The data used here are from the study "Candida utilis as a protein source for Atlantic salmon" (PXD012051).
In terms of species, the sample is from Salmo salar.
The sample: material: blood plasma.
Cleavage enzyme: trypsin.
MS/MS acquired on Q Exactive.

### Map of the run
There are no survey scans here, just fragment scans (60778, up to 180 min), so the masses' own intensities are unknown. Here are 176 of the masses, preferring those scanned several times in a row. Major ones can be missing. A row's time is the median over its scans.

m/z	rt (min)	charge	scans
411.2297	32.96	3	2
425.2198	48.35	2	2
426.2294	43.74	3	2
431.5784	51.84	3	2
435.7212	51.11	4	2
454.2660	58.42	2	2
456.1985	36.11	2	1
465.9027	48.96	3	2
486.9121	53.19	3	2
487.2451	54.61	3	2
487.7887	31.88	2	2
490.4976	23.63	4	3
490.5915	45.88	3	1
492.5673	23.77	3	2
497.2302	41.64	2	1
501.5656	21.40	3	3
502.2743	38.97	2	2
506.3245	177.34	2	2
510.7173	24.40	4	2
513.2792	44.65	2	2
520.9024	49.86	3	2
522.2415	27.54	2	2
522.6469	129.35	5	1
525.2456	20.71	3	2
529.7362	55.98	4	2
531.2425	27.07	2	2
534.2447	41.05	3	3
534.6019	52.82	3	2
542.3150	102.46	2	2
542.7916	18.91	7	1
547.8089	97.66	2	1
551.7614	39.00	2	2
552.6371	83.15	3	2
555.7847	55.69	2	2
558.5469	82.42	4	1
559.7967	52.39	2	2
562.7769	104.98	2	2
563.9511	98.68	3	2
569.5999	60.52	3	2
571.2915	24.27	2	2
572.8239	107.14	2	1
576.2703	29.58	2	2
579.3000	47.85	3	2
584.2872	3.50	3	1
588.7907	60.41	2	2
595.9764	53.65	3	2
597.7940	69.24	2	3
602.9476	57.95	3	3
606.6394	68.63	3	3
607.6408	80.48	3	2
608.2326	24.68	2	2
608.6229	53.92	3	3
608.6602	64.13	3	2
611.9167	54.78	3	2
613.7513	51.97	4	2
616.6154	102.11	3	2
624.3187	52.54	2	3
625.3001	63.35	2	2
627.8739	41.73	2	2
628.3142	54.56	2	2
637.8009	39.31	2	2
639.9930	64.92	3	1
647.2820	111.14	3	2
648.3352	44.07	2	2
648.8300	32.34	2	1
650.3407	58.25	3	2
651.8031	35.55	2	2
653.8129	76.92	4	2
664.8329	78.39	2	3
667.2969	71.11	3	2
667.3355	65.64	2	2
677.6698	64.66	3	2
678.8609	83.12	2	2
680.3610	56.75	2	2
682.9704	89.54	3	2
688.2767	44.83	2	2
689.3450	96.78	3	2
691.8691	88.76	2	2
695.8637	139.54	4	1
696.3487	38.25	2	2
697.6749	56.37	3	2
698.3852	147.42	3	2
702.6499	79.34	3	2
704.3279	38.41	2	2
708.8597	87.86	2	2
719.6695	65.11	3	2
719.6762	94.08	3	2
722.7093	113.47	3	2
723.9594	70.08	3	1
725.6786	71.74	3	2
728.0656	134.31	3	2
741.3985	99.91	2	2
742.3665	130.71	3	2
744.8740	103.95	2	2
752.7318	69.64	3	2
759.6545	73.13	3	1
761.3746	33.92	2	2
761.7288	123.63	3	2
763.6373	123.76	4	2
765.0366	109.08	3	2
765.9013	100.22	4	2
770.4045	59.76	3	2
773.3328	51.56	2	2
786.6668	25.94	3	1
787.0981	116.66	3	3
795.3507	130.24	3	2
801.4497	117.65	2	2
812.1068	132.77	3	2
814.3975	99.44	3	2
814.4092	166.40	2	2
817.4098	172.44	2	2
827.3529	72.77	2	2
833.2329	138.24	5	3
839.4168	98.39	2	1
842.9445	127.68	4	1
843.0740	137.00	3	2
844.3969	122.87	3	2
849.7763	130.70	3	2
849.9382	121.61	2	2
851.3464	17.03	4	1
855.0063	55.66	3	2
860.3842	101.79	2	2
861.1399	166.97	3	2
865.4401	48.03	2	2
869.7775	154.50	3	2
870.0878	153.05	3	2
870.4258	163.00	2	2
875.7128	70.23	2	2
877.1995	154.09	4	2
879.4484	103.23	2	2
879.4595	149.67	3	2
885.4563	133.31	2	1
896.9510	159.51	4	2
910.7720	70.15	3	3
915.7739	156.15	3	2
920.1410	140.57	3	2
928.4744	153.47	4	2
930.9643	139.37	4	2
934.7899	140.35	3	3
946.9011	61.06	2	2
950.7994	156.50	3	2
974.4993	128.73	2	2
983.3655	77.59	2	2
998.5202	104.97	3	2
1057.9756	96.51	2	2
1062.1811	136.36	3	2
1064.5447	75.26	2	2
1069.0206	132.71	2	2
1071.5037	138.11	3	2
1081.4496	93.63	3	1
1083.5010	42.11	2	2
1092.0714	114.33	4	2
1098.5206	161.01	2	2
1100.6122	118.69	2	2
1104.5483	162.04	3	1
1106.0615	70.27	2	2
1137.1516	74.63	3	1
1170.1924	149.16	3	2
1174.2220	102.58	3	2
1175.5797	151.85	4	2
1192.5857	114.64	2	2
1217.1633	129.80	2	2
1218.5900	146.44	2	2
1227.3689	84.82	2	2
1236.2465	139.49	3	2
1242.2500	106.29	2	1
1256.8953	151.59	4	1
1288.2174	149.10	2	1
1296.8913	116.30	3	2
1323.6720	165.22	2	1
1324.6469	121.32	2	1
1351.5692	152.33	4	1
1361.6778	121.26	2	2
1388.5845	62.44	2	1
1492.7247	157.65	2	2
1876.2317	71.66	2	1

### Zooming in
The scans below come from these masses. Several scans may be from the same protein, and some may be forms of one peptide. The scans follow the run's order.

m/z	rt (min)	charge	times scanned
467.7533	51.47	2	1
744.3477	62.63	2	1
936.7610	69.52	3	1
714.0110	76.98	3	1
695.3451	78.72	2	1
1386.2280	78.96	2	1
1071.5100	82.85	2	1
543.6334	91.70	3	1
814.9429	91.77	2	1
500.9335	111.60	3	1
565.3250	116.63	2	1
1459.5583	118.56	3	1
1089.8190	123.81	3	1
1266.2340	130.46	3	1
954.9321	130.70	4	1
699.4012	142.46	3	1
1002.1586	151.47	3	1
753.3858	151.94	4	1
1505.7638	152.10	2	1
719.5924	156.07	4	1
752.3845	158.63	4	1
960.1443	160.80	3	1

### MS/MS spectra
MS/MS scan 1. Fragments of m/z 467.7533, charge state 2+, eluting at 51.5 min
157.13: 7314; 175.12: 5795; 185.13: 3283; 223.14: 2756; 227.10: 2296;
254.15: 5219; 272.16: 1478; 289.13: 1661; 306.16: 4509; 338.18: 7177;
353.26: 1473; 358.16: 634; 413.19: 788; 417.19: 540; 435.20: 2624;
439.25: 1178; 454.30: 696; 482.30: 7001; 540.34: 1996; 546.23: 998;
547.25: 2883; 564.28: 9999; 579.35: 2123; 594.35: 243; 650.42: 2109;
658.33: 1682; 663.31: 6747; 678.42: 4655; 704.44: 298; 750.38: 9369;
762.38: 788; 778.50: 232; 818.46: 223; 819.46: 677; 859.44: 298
Ranking:
1. LASVPEYR - 95%
Annotated peaks: y4 = 564.28 | y6 = 750.38 | a2 = 157.13 | y2 = 338.18 | y1 = 175.12 | b3-H2O = 254.15 | b2 = 185.13 | y4-NH3 = 547.25 | internal-PE = 227.10 | b3 = 272.16

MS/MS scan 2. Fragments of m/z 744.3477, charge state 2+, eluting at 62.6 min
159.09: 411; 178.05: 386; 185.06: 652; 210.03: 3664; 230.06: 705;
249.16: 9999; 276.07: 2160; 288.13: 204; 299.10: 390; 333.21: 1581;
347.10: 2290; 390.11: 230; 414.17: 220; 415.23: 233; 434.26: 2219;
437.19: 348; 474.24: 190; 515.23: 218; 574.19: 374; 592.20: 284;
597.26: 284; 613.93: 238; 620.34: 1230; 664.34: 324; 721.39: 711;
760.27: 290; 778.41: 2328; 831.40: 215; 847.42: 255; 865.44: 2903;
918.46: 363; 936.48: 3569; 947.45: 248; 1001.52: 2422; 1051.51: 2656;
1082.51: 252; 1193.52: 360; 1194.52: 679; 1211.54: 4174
Ranking:
1. YIC[Carbamidomethyl]DASGTWTSVK - 99%
Annotated peaks: a2 = 249.16 | y11 = 1211.54 | y9 = 936.48 | y8 = 865.44 | y10 = 1051.51 | y7 = 778.41 | internal-C[Carbamidomethyl]DA = 347.10 | y4 = 434.26 | internal-C[Carbamidomethyl]D = 276.07 | y3 = 333.21 | y5 = 620.34 | y6 = 721.39 | y11-NH3 = 1194.52 | immonium W = 159.09 | y9-H2O = 918.46 | y11-H2O = 1193.52 | b3 = 437.19 | y11-H2O^2 = 597.26 | internal-TW = 288.13 | internal-WTSV = 474.24

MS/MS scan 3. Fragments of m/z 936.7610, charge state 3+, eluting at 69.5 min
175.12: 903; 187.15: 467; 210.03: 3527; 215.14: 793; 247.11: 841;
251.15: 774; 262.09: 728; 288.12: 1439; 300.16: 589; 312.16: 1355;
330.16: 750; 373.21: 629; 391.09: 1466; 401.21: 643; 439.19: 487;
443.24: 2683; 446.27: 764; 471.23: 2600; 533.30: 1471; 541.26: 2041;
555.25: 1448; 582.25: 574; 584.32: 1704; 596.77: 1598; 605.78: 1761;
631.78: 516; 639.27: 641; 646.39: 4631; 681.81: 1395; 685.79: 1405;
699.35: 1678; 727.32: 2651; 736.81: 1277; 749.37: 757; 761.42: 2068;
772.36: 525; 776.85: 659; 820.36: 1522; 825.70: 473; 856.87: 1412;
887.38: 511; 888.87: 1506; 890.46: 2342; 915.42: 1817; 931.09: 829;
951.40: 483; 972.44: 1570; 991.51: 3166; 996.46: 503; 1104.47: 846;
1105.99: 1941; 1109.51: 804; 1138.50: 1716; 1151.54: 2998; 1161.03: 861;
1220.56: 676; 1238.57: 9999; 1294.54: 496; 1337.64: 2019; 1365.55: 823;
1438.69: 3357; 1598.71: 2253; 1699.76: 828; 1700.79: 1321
Ranking:
1. LGYHLDTDGHTC[Carbamidomethyl]TVSC[Carbamidomethyl]TEDLSGTLR - 99%
Annotated peaks: y11 = 1238.57 | y6 = 646.39 | y13 = 1438.69 | y9 = 991.51 | y10 = 1151.54 | a4 = 443.24 | b13-H2O^2 = 727.32 | b4 = 471.23 | y8 = 890.46 | y14 = 1598.71 | y7 = 761.42 | y12 = 1337.64 | b8 = 915.42 | b11^2 = 605.78 | b5 = 584.32 | b6 = 699.35 | b11-H2O^2 = 596.77 | b9 = 972.44 | b15-H2O^2 = 820.36 | y5 = 533.30 | b10^2 = 555.25 | b12^2 = 685.79 | internal-LDT-H2O = 312.16 | y1 = 175.12 | y20-NH3^2 = 1104.47 | parent-NH3^3 = 931.09 | y15 = 1699.76 | b10 = 1109.51 | internal-TL = 215.14 | internal-HL = 251.15 | y4 = 446.27 | internal-LDT = 330.16 | internal-TC[Carbamidomethyl] = 262.09 | y11-H2O = 1220.56 | b14-H2O^2 = 776.85 | y22^3 = 825.70 | internal-TL-CO = 187.15

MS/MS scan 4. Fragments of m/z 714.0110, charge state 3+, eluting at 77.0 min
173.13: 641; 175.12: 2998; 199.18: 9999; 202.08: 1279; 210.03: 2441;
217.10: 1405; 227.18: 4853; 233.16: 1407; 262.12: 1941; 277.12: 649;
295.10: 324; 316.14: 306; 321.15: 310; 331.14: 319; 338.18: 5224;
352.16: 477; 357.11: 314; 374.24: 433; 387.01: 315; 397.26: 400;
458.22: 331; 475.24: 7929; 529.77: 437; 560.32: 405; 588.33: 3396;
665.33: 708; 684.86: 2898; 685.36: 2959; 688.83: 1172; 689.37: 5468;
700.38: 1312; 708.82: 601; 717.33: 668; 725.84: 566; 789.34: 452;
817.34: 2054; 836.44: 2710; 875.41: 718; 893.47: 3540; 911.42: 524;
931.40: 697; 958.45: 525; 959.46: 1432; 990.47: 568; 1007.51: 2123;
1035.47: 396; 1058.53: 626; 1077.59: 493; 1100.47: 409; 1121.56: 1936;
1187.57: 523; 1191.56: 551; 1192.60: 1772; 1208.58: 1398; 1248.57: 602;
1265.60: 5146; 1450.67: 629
Ranking:
1. ILFNSDGQGSNNGFTIHYR - 99%
Annotated peaks: a2 = 199.18 | y3 = 475.24 | y5 = 689.37 | y2 = 338.18 | y11 = 1265.60 | b2 = 227.18 | y7 = 893.47 | y4 = 588.33 | y1 = 175.12 | y6 = 836.44 | y8 = 1007.51 | internal-FN = 262.12 | y10 = 1208.58 | internal-NS = 202.08 | y12-NH3^2 = 688.83 | b8 = 875.41 | y13-NH3^2 = 717.33 | y13 = 1450.67 | y11-NH3 = 1248.57 | y8-NH3 = 990.47 | y13^2 = 725.84 | y10-NH3 = 1191.56 | b3 = 374.24 | y2-NH3 = 321.15

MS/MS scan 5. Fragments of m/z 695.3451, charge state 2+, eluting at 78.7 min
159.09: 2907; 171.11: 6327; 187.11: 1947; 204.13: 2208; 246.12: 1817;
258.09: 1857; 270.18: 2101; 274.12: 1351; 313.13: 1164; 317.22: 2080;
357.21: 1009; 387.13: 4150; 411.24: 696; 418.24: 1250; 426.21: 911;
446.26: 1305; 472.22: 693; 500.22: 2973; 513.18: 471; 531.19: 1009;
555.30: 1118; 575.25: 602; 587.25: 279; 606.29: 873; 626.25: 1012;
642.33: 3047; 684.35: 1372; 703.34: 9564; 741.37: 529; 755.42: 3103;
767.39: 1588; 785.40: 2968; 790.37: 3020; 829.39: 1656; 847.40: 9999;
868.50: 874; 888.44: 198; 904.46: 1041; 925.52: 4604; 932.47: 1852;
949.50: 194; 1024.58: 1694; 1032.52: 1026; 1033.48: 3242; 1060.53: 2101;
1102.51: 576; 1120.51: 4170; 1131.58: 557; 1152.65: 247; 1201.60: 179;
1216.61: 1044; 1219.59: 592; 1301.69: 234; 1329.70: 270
Ranking:
1. GIVSWGSPC[Carbamidomethyl]ELGK - 99%
Annotated peaks: y8 = 847.40 | y6 = 703.34 | b2 = 171.11 | y10 = 1120.51 | internal-PC[Carbamidomethyl]E = 387.13 | y9 = 1033.48 | y7 = 790.37 | internal-PC[Carbamidomethyl]EL = 500.22 | immonium W = 159.09 | y2 = 204.13 | b3 = 270.18 | y3 = 317.22 | y2-NH3 = 187.11 | internal-PC[Carbamidomethyl] = 258.09 | internal-SW-CO = 246.12 | y8-H2O = 829.39 | internal-SW = 274.12 | y4 = 446.26 | b4 = 357.21 | y5 = 606.29 | y11 = 1219.59 | y10-H2O = 1102.51

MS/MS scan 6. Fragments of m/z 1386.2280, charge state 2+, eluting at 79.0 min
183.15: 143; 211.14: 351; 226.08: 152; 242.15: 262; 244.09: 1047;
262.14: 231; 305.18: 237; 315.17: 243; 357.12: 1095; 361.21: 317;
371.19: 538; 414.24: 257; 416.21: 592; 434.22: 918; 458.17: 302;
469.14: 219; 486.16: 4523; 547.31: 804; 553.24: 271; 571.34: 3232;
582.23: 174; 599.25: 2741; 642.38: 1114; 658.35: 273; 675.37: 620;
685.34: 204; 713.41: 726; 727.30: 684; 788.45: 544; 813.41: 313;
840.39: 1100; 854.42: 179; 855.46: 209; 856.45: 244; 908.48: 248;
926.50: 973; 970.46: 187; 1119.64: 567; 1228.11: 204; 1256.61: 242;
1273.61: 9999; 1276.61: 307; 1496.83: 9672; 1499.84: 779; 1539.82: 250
Ranking:
1. QLTLSGIYTHITKHYPYYRTADK with an M+2 precursor - 60%
Annotated peaks: y4 = 434.22 | b7 = 713.41 | y4-H2O = 416.21 | b2 = 242.15 | y3-H2O = 315.17 | y2 = 262.14

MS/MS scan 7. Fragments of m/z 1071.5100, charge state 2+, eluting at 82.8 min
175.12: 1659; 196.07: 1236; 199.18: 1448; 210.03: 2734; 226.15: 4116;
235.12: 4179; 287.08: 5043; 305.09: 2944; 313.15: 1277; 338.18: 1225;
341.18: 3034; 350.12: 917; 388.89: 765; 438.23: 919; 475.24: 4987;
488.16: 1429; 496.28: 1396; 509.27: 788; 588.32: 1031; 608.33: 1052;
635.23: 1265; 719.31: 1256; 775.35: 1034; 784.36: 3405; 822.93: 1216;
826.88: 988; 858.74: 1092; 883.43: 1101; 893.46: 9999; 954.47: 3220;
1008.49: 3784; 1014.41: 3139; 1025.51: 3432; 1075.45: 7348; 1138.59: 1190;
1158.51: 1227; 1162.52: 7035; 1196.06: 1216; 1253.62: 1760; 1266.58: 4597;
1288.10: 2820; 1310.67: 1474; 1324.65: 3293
Ranking:
1. ILFNSDGQGSNN[Deamidated]GFTIHYR with an M+1 precursor - 85%
Annotated peaks: y7 = 893.46 | y3 = 475.24 | y11 = 1266.58 | y8 = 1008.49 | y1 = 175.12 | a2 = 199.18 | y2 = 338.18 | y4 = 588.32

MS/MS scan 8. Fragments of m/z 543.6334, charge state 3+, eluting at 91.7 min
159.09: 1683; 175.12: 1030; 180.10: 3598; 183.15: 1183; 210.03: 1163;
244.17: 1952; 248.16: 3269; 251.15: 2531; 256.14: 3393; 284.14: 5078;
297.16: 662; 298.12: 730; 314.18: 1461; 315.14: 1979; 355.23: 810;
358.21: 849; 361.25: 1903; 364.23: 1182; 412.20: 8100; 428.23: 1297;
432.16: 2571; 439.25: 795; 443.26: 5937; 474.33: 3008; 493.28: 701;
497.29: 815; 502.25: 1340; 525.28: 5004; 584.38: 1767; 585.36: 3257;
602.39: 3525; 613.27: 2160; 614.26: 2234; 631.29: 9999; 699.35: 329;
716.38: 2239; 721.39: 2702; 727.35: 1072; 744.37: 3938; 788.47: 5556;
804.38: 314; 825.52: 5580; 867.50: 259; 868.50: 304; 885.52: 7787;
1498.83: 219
Ranking:
1. KANMGEIPWQLLTK - 99%
Annotated peaks: b6 = 631.29 | internal-PWQ = 412.20 | y7 = 885.52 | y7^2 = 443.26 | y6 = 788.47 | internal-PW = 284.14 | internal-IPWQ = 525.28 | b7 = 744.37 | y5 = 602.39 | internal-PW-CO = 256.14 | y2 = 248.16 | y5-NH3 = 585.36 | y4 = 474.33 | internal-NMGE = 432.16 | a7 = 716.38 | b6-NH3 = 614.26 | b6-H2O = 613.27 | internal-WQ = 315.14 | y3 = 361.25 | y5-H2O = 584.38 | immonium W = 159.09 | b3 = 314.18 | b5 = 502.25 | b7-NH3 = 727.35 | internal-QLL = 355.23 | b3-NH3 = 297.16 | y7-NH3 = 868.50

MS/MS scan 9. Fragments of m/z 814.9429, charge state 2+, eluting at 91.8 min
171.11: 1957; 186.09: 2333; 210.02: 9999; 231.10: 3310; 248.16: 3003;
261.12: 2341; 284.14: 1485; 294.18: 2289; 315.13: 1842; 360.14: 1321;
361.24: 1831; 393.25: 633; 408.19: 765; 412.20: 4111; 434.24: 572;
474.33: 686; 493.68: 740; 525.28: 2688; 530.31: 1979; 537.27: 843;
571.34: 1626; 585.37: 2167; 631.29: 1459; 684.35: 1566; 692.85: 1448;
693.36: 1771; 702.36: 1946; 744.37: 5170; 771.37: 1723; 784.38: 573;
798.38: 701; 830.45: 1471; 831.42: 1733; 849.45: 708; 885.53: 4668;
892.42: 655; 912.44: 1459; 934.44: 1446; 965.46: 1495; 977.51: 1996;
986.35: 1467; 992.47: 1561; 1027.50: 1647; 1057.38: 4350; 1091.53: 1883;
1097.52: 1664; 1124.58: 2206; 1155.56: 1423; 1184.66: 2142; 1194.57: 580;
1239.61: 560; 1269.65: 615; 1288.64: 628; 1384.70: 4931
Same neutral mass as scan 8, in a different charge state and at about the same time. The peaks in common include scan 8's b6, b7, y2, y3, y4 and y7.
Ranking:
1. KANMGEIPWQLLTK - 99%
Annotated peaks: b7 = 744.37 | y7 = 885.53 | internal-PWQ = 412.20 | y2 = 248.16 | internal-IPWQ = 525.28 | y5-NH3 = 585.37 | y10 = 1184.66 | y3 = 361.24 | b9 = 1027.50 | b6 = 631.29 | b10 = 1155.56 | y4 = 474.33

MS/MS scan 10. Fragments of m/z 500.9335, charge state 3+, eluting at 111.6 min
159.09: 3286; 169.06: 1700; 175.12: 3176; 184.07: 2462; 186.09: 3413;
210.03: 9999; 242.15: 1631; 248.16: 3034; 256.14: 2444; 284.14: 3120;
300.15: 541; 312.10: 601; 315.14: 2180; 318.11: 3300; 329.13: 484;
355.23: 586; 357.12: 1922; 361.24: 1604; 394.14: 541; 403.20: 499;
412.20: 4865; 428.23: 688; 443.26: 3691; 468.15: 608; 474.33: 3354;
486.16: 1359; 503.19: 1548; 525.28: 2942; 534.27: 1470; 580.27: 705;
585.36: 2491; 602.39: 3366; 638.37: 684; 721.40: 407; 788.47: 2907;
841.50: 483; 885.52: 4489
Compared with scan 9, this peptide measures about 128.09 Da lighter. Recurring here: that scan's y2, y3, y4 and y7. Shifted by that mass: that scan's b6 to 503.19 (b5 here).
Ranking:
1. ANMGEIPWQLLTK - 99%
Annotated peaks: internal-PWQ = 412.20 | y7 = 885.52 | y7^2 = 443.26 | b2 = 186.09 | y5 = 602.39 | y4 = 474.33 | internal-MGE = 318.11 | immonium W = 159.09 | internal-PW = 284.14 | y2 = 248.16 | internal-IPWQ = 525.28 | y6 = 788.47 | y5-NH3 = 585.36 | internal-PW-CO = 256.14 | internal-WQ = 315.14 | b4-NH3 = 357.12 | b2-NH3 = 169.06 | internal-QL = 242.15 | y3 = 361.24 | b5 = 503.19 | b5-NH3 = 486.16 | internal-WQL = 428.23 | internal-PWQLL = 638.37 | internal-QLL = 355.23 | internal-GEI = 300.15

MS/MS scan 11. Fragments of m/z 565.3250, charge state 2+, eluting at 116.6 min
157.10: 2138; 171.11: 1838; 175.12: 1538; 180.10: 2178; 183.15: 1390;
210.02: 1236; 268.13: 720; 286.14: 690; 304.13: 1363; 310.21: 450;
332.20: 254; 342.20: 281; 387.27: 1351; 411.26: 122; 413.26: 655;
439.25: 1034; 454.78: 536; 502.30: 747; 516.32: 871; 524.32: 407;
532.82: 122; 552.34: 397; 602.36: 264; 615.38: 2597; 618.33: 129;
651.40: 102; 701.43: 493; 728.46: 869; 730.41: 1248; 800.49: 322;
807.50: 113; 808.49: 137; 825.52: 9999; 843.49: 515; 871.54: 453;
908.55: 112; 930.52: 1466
Ranking:
1. ERLDVEVIR with an M+1 precursor - 99%
Annotated peaks: y5 = 615.38 | y1 = 175.12 | y3 = 387.27 | y6 = 730.41 | y4 = 516.32 | y7 = 843.49 | internal-EVI = 342.20

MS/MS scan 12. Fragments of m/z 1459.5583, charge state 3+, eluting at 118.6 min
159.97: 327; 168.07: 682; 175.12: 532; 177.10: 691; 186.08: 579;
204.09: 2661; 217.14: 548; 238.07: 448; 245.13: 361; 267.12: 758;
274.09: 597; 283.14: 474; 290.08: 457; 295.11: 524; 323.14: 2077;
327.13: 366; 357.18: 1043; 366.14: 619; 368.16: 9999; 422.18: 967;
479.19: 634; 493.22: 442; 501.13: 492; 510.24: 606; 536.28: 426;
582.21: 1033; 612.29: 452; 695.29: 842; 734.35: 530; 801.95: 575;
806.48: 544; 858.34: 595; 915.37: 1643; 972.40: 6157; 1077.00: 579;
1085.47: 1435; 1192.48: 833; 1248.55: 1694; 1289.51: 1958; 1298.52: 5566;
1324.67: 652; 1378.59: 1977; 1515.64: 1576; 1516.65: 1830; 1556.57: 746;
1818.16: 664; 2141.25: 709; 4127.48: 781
Ranking:
1. GFYMLQDFDEC[Carbamidomethyl]EEDPDNGC[Carbamidomethyl]TQFC[Carbamidomethyl]H[Oxidation]NYIGGYLC[Carbamidomethyl]SC[Carbamidomethyl]R with an M+3 precursor - 85%
Annotated peaks: b3 = 368.16 | y8 = 972.40 | y21-NH3^2 = 1289.51 | y12 isotope = 1516.65 | y10 = 1248.55 | y7 = 915.37 | y12 = 1515.64 | y9 = 1085.47 | internal-LQD = 357.18 | y4 = 582.21 | y3 = 422.18 | y5 = 695.29 | internal-YM-CO = 267.12 | a2 = 177.10 | y1 = 175.12 | internal-YM = 295.11 | internal-EC[Carbamidomethyl] = 290.08 | b5 = 612.29 | internal-PDN = 327.13

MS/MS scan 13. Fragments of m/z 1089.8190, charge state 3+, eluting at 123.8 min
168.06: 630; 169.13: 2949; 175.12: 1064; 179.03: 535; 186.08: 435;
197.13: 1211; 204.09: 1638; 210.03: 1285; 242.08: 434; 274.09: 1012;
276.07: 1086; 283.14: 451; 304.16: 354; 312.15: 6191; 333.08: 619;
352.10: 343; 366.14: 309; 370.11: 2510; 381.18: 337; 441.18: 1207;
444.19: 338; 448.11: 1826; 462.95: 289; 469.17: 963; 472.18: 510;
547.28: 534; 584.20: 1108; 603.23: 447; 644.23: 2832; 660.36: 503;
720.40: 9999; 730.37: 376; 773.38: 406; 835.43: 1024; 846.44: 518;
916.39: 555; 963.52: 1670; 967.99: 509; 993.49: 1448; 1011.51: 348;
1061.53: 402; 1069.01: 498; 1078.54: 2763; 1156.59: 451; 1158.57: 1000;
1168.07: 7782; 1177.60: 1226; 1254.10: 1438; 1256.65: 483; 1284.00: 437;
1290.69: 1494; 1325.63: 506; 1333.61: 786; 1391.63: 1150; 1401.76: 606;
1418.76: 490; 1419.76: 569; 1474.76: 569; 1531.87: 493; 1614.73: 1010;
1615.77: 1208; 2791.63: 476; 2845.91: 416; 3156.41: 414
Ranking:
1. C[Carbamidomethyl]EPVDC[Carbamidomethyl]GDPDTSSDEALQ[Deamidated]LVDKDPSTLFR - 40%
Annotated peaks: y6 = 720.40 | y21^2 = 1168.07 | internal-PVD = 312.15 | internal-PV-CO = 169.13 | internal-PVDC[Carbamidomethyl]GD = 644.23 | y9 = 1078.54 | internal-DC[Carbamidomethyl]GD = 448.11 | y8 = 963.52 | y11 = 1290.69 | y23^2 = 1254.10 | y10 = 1177.60 | internal-PV = 197.13 | y25^2 = 1391.63 | internal-DC[Carbamidomethyl] = 276.07 | y1 = 175.12 | y7 = 835.43 | internal-DC[Carbamidomethyl]G = 333.08 | y12-H2O = 1401.76 | y12 = 1419.76 | internal-PVDC[Carbamidomethyl] = 472.18 | y17^2 = 967.99 | internal-PDTSSD = 603.23 | y9-NH3 = 1061.53 | y18^2 = 1011.51

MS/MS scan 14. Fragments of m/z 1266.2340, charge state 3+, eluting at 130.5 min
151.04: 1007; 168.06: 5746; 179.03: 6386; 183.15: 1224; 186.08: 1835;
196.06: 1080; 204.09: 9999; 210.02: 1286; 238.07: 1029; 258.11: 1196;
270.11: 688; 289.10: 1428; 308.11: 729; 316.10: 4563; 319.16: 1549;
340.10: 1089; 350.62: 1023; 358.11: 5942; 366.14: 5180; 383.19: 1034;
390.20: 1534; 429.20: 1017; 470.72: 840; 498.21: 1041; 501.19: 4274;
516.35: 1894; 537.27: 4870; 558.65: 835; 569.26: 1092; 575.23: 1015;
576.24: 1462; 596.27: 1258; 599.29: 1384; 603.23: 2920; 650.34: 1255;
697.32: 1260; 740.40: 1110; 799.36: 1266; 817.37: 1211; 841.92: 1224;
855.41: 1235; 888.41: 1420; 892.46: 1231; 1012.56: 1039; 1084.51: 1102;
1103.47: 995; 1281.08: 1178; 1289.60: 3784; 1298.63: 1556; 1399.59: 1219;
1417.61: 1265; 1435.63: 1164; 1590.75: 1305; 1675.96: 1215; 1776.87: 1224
Ranking:
1. C[Pyro-carbamidomethyl]APPGHTLALTLTHLDMEDSDGC[Carbamidomethyl]ENDALEIFADGK - 35%
Annotated peaks: y5 = 537.27 | b6 = 603.23 | b13-H2O = 1298.63 | y3 = 319.16 | y4 = 390.20 | b9 = 888.41 | b8-H2O = 799.36 | b26^2 = 1417.61 | y6 = 650.34 | b8 = 817.37 | b11-H2O = 1084.51

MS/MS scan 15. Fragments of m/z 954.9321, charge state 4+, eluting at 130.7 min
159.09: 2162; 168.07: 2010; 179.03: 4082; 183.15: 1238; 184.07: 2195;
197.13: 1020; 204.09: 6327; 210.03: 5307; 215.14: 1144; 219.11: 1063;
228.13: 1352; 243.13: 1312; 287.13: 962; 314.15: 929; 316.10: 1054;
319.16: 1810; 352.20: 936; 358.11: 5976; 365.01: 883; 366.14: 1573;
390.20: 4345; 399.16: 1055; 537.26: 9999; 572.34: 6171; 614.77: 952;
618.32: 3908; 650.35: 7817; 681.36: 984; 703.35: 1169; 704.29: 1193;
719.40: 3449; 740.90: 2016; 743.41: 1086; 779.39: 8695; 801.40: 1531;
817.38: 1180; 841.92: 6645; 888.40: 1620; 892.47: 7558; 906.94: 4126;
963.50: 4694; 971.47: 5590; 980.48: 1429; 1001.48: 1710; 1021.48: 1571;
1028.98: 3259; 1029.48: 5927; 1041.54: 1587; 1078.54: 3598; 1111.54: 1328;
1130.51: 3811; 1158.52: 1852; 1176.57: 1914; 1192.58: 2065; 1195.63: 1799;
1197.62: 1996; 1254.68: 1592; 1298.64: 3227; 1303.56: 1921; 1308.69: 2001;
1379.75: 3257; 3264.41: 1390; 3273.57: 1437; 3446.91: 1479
Ranking:
1. C[Carbamidomethyl]APPGHTLALTLTHLDMEDSDGC[Carbamidomethyl]ENDALEIFADGK with an M+3 precursor - 90%
Annotated peaks: y5 = 537.26 | y7 = 779.39 | y6 = 650.35 | y8 = 892.47 | y9 = 963.50 | y4 = 390.20 | y10 = 1078.54 | y11 = 1192.58 | y3 = 319.16 | internal-HTL = 352.20

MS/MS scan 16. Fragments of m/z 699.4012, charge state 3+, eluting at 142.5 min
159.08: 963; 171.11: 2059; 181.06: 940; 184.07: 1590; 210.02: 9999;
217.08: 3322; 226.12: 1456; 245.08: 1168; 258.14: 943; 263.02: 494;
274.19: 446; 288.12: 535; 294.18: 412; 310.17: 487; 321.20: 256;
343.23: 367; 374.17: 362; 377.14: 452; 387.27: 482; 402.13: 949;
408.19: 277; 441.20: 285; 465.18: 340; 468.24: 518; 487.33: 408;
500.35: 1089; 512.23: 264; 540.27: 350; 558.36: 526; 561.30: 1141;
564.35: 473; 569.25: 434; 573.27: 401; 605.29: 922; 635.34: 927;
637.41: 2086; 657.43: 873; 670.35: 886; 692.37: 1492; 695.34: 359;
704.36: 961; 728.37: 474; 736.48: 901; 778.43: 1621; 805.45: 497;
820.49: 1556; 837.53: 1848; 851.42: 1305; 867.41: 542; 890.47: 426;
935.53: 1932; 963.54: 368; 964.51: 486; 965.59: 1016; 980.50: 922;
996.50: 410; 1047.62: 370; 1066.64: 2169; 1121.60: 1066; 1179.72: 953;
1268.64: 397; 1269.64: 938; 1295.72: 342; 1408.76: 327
Ranking:
1. VALSGLFNDLTQTVHLIVR - 99%
Annotated peaks: y9 = 1066.64 | y5 = 637.41 | b2 = 171.11 | y7 = 837.53 | y13^2 = 778.43 | y7-NH3 = 820.49 | y4 = 500.35 | y8 = 965.59 | y10 = 1179.72 | internal-LSG = 258.14 | y6 = 736.48 | y3 = 387.27 | internal-FND = 377.14 | y2 = 274.19 | y17^2 = 963.54

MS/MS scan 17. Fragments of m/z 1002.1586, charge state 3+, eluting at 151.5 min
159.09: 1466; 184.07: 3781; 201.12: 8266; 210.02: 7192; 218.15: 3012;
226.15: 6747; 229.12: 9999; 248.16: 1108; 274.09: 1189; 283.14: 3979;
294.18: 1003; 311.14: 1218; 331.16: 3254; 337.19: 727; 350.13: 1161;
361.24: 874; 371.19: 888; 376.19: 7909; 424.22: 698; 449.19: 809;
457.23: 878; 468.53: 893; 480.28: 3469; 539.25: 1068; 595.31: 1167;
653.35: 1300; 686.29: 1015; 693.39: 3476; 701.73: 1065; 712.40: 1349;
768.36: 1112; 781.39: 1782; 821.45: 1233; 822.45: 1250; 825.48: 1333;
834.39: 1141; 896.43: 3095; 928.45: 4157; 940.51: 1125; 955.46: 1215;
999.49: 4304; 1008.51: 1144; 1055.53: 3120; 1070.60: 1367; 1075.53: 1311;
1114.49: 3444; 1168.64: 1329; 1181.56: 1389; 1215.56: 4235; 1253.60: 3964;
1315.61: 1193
Ranking:
1. KHGITIM[Oxidation]NQIDDC[Carbamidomethyl]VGHLDDLFGFLTK with an M+1 precursor - 45%
2. KHGITIM[Oxidation]N[Deamidated]QIDDC[Carbamidomethyl]VGHLDDLFGFLTK - 35%
3. KHGITIM[Oxidation]NQ[Deamidated]IDDC[Carbamidomethyl]VGHLDDLFGFLTK - 5%
The extra dalton could be deamidation or an isotope peak.
Annotated peaks for the first candidate: y9 = 1055.53 | y6 = 712.40 | y7 = 825.48 | y10 = 1168.64 | y11^2 = 653.35 | y8 = 940.51 | y2 = 248.16 | y3 = 361.24

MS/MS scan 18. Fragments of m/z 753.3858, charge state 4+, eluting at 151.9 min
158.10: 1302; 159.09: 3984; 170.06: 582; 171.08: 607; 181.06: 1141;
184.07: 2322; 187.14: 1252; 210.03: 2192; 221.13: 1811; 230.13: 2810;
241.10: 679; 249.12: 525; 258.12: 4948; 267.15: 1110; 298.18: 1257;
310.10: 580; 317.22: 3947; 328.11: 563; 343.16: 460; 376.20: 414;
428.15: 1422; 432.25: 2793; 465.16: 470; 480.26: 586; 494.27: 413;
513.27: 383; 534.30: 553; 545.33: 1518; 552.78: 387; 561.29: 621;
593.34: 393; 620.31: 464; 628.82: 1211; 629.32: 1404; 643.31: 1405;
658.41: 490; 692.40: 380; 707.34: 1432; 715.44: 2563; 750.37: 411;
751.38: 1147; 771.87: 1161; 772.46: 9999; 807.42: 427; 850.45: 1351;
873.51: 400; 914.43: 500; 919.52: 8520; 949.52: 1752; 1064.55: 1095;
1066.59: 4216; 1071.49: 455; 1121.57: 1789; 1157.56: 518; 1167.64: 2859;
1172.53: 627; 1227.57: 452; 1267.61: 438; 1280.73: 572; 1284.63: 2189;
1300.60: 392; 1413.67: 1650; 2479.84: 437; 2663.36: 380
Ranking:
1. WAITAAHVVDGYEESTLTFFGGLIDGIK - 99%
Annotated peaks: y8 = 772.46 | y9 = 919.52 | b2 = 258.12 | y10 = 1066.59 | immonium W = 159.09 | y3 = 317.22 | y11 = 1167.64 | a2 = 230.13 | y4 = 432.25 | y7 = 715.44 | b12 = 1284.63 | internal-TF-CO = 221.13 | b11 = 1121.57 | b9 = 949.52 | b13 = 1413.67 | y5 = 545.33 | b13^2 = 707.34 | b8 = 850.45 | b14^2 = 771.87 | b7 = 751.38 | b10 = 1064.55 | b11^2 = 561.29 | y12 = 1280.73 | internal-TF = 249.12 | y6 = 658.41 | internal-DGYE = 465.16 | b7^2 = 376.20

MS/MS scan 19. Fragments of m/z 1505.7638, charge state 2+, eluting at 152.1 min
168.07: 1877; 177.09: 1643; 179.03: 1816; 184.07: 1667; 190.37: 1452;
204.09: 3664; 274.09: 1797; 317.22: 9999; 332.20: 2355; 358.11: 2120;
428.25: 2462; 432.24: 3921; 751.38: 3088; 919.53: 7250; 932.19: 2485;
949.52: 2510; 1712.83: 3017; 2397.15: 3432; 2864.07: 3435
Same neutral mass as scan 18, at another charge and at about the same time. The peaks in common include that scan's b7, b9, y3, y4 and y9.
Ranking:
1. WAITAAHVVDGYEESTLTFFGGLIDGIK - 60%
Annotated peaks: y3 = 317.22 | y9 = 919.53 | y4 = 432.24 | y22 = 2397.15 | b7 = 751.38 | b9 = 949.52

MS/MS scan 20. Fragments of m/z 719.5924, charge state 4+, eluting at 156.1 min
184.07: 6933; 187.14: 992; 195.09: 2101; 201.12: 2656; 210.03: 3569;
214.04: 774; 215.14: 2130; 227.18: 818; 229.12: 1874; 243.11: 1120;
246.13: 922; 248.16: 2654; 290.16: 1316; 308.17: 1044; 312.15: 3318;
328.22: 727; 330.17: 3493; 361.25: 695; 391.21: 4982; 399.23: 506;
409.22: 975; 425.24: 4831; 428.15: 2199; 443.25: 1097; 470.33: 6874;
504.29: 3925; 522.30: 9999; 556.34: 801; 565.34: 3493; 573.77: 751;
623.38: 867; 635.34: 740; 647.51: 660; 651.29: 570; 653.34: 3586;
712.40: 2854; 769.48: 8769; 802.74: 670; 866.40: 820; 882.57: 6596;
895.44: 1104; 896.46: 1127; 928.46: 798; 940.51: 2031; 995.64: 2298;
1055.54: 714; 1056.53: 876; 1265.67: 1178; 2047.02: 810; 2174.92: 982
Ranking:
1. HGITIMNQIDDC[Carbamidomethyl]VGH[Oxidation]LDDLFGFLTK - 85%
Annotated peaks: b5 = 522.30 | b4-H2O = 391.21 | b5-H2O = 504.29 | b6 = 653.34 | y5 = 565.34 | y6 = 712.40 | y2 = 248.16 | b2 = 195.09 | y8 = 940.51 | b3-H2O = 290.16 | b8 = 895.44 | b3 = 308.17 | b4 = 409.22 | y9 isotope = 1056.53 | b6-H2O = 635.34 | internal-ITI = 328.22 | y9 = 1055.54 | y3 = 361.25

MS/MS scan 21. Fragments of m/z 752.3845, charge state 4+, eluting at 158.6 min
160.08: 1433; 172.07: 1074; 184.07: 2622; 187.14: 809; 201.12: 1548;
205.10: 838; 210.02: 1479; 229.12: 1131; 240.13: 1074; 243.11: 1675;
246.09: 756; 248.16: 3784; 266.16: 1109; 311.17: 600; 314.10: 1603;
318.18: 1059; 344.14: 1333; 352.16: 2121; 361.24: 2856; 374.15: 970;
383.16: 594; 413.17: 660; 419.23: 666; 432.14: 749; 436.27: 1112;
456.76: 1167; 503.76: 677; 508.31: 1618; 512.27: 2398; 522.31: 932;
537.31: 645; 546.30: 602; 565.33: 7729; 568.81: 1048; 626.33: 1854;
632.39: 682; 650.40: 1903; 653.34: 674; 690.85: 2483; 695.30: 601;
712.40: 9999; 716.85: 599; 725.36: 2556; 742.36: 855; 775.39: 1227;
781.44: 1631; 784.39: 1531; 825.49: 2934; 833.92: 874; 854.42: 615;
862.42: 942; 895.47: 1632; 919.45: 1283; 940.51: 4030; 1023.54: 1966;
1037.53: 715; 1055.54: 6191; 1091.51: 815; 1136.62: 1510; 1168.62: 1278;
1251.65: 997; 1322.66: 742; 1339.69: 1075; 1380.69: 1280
Ranking:
1. KHGITIMNQIDDC[Carbamidomethyl]VGH[Oxidation]LDDLFGFLTK with an M+3 precursor - 90%
Annotated peaks: y6 = 712.40 | y5 = 565.33 | y9 = 1055.54 | y8 = 940.51 | y2 = 248.16 | y7 = 825.49 | y3 = 361.24 | b9^2 = 512.27 | internal-FGF = 352.16 | b9 = 1023.54 | b6 = 650.40 | b11^2 = 626.33 | internal-NQ = 243.11 | b8 = 895.47 | b7 = 781.44 | y4 = 508.31 | internal-ID-CO = 201.12 | b10 = 1136.62 | internal-IDD = 344.14 | y10 = 1168.62 | internal-ID = 229.12 | b4 = 436.27 | b2 = 266.16 | internal-LFG = 318.18 | b10^2 = 568.81 | b11 = 1251.65 | internal-MNQ = 374.15 | internal-FG = 205.10 | internal-MN = 246.09 | y9-H2O = 1037.53 | b6-H2O = 632.39 | b9-NH3^2 = 503.76 | internal-GFLT = 419.23 | b5 = 537.31

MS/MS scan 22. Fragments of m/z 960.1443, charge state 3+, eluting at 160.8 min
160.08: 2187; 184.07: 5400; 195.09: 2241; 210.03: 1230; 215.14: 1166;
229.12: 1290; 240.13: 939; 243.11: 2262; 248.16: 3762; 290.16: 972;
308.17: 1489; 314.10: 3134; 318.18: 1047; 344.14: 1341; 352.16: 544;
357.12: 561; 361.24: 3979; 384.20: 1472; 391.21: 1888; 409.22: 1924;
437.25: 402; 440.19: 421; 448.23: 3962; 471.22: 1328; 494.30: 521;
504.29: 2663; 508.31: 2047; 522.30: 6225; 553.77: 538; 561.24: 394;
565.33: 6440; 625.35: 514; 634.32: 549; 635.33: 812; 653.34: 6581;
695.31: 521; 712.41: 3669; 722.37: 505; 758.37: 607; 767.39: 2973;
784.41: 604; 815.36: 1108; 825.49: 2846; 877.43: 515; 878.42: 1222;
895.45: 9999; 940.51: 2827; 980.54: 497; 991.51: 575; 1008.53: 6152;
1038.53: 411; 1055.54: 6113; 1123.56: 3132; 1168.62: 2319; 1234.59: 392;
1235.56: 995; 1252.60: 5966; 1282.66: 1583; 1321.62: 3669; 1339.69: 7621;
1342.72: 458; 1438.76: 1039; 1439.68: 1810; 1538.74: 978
Ranking:
1. HGITIMNQIDDC[Carbamidomethyl]VGH[Oxidation]LDDLFGFLTK with an M+3 precursor - 90%
Annotated peaks: b8 = 895.45 | b6 = 653.34 | y5 = 565.33 | b5 = 522.30 | b9 = 1008.53 | y9 = 1055.54 | y3 = 361.24 | b8^2 = 448.23 | y2 = 248.16 | y6 = 712.41 | b10 = 1123.56 | b7 = 767.39 | y7 = 825.49 | y8 = 940.51 | b5-H2O = 504.29 | y10 = 1168.62 | internal-NQ = 243.11 | b2 = 195.09 | y4 = 508.31 | b4 = 409.22 | b4-H2O = 391.21 | b3 = 308.17 | b7^2 = 384.20 | internal-IDD = 344.14 | internal-NQID = 471.22 | internal-ID = 229.12 | b8-NH3 = 878.42 | internal-IT = 215.14 | internal-LFG = 318.18 | b3-H2O = 290.16 | b6-H2O = 635.33 | b9-NH3 = 991.51 | internal-FGF = 352.16 | b10-NH3^2 = 553.77 | a5 = 494.30 | b8-H2O = 877.43 | a6 = 625.35 | a9 = 980.54

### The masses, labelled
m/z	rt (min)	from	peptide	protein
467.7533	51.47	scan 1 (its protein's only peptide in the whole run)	LASVPEYR	Forkhead box protein K1 (A0ABM3E872) (rests on one peptide)
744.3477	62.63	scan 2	YIC[Carbamidomethyl]DASGTWTSVK	Mannan-binding lectin serine protease 2 (A0A1S3QWE3)
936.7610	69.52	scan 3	LGYHLDTDGHTC[Carbamidomethyl]TVSC[Carbamidomethyl]TEDLSGTLR	Mannan-binding lectin serine protease 2 (A0A1S3QWE3)
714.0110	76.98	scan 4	ILFNSDGQGSNNGFTIHYR	Mannan-binding lectin serine protease 2 (A0A1S3QWE3)
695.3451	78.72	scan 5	GIVSWGSPC[Carbamidomethyl]ELGK	Mannan-binding lectin serine protease 2 (A0A1S3QWE3)
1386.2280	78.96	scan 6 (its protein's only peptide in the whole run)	QLTLSGIYTHITKHYPYYRTADK with an M+2 precursor (uncertain)	Forkhead box protein K1 (A0ABM3E872), if the peptide is right (rests on one peptide)
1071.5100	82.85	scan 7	ILFNSDGQGSNN[Deamidated]GFTIHYR with an M+1 precursor	Mannan-binding lectin serine protease 2 (A0A1S3QWE3)
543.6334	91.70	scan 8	KANMGEIPWQLLTK	Mannan-binding lectin serine protease 2 (A0A1S3QWE3)
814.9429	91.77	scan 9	KANMGEIPWQLLTK	Mannan-binding lectin serine protease 2 (A0A1S3QWE3)
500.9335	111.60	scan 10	ANMGEIPWQLLTK	Mannan-binding lectin serine protease 2 (A0A1S3QWE3)
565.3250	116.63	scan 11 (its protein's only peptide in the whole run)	ERLDVEVIR with an M+1 precursor	Regulating synaptic membrane exocytosis protein 2 (A0A1S3M713) (rests on one peptide)
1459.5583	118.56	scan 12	GFYMLQDFDEC[Carbamidomethyl]EEDPDNGC[Carbamidomethyl]TQFC[Carbamidomethyl]H[Oxidation]NYIGGYLC[Carbamidomethyl]SC[Carbamidomethyl]R with an M+3 precursor	Mannan-binding lectin serine protease 2 (A0A1S3QWE3)
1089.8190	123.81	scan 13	C[Carbamidomethyl]EPVDC[Carbamidomethyl]GDPDTSSDEALQ[Deamidated]LVDKDPSTLFR (only a guess)	Mannan-binding lectin serine protease 2 (A0A1S3QWE3), if the peptide is right
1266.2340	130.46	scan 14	C[Pyro-carbamidomethyl]APPGHTLALTLTHLDMEDSDGC[Carbamidomethyl]ENDALEIFADGK (only a guess)	Mannan-binding lectin serine protease 2 (A0A1S3QWE3), if the peptide is right
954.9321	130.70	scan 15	C[Carbamidomethyl]APPGHTLALTLTHLDMEDSDGC[Carbamidomethyl]ENDALEIFADGK with an M+3 precursor	Mannan-binding lectin serine protease 2 (A0A1S3QWE3)
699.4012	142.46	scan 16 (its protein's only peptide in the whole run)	VALSGLFNDLTQTVHLIVR	havcr2 (rests on one peptide)
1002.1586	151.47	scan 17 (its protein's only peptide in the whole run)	KHGITIM[Oxidation]NQIDDC[Carbamidomethyl]VGHLDDLFGFLTK with an M+1 precursor (uncertain)	HBA4 (or a close relative) (rests on one peptide)
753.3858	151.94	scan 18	WAITAAHVVDGYEESTLTFFGGLIDGIK	Mannan-binding lectin serine protease 2 (A0A1S3QWE3)
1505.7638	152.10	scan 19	WAITAAHVVDGYEESTLTFFGGLIDGIK (uncertain)	Mannan-binding lectin serine protease 2 (A0A1S3QWE3), if the peptide is right
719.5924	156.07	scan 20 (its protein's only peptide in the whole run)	HGITIMNQIDDC[Carbamidomethyl]VGH[Oxidation]LDDLFGFLTK	HBA4 (or a close relative) (rests on one peptide)
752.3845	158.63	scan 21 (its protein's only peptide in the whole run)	KHGITIMNQIDDC[Carbamidomethyl]VGH[Oxidation]LDDLFGFLTK with an M+3 precursor	HBA4 (or a close relative) (rests on one peptide)
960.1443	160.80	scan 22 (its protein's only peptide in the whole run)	HGITIMNQIDDC[Carbamidomethyl]VGH[Oxidation]LDDLFGFLTK with an M+3 precursor	HBA4 (or a close relative) (rests on one peptide)

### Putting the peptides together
- Scans 2, 3, 4, 5, 7, 8, 9, 10, 12, 15 and 18: 9 peptides of Mannan-binding lectin serine protease 2 (LOC106597909, A0A1S3QWE3). These scans cover residues 43-77, 126-185, 268-286, 396-408, 438-451, 465-492 and 657-669 of its 696 residues. Scans 13, 14 and 19 may belong here too.
- Scans 17, 20, 21 and 22: 2 peptides of Hemoglobin subunit alpha-4 (HBA4, C0H789). These scans cover residues 59-84 of its 143 residues.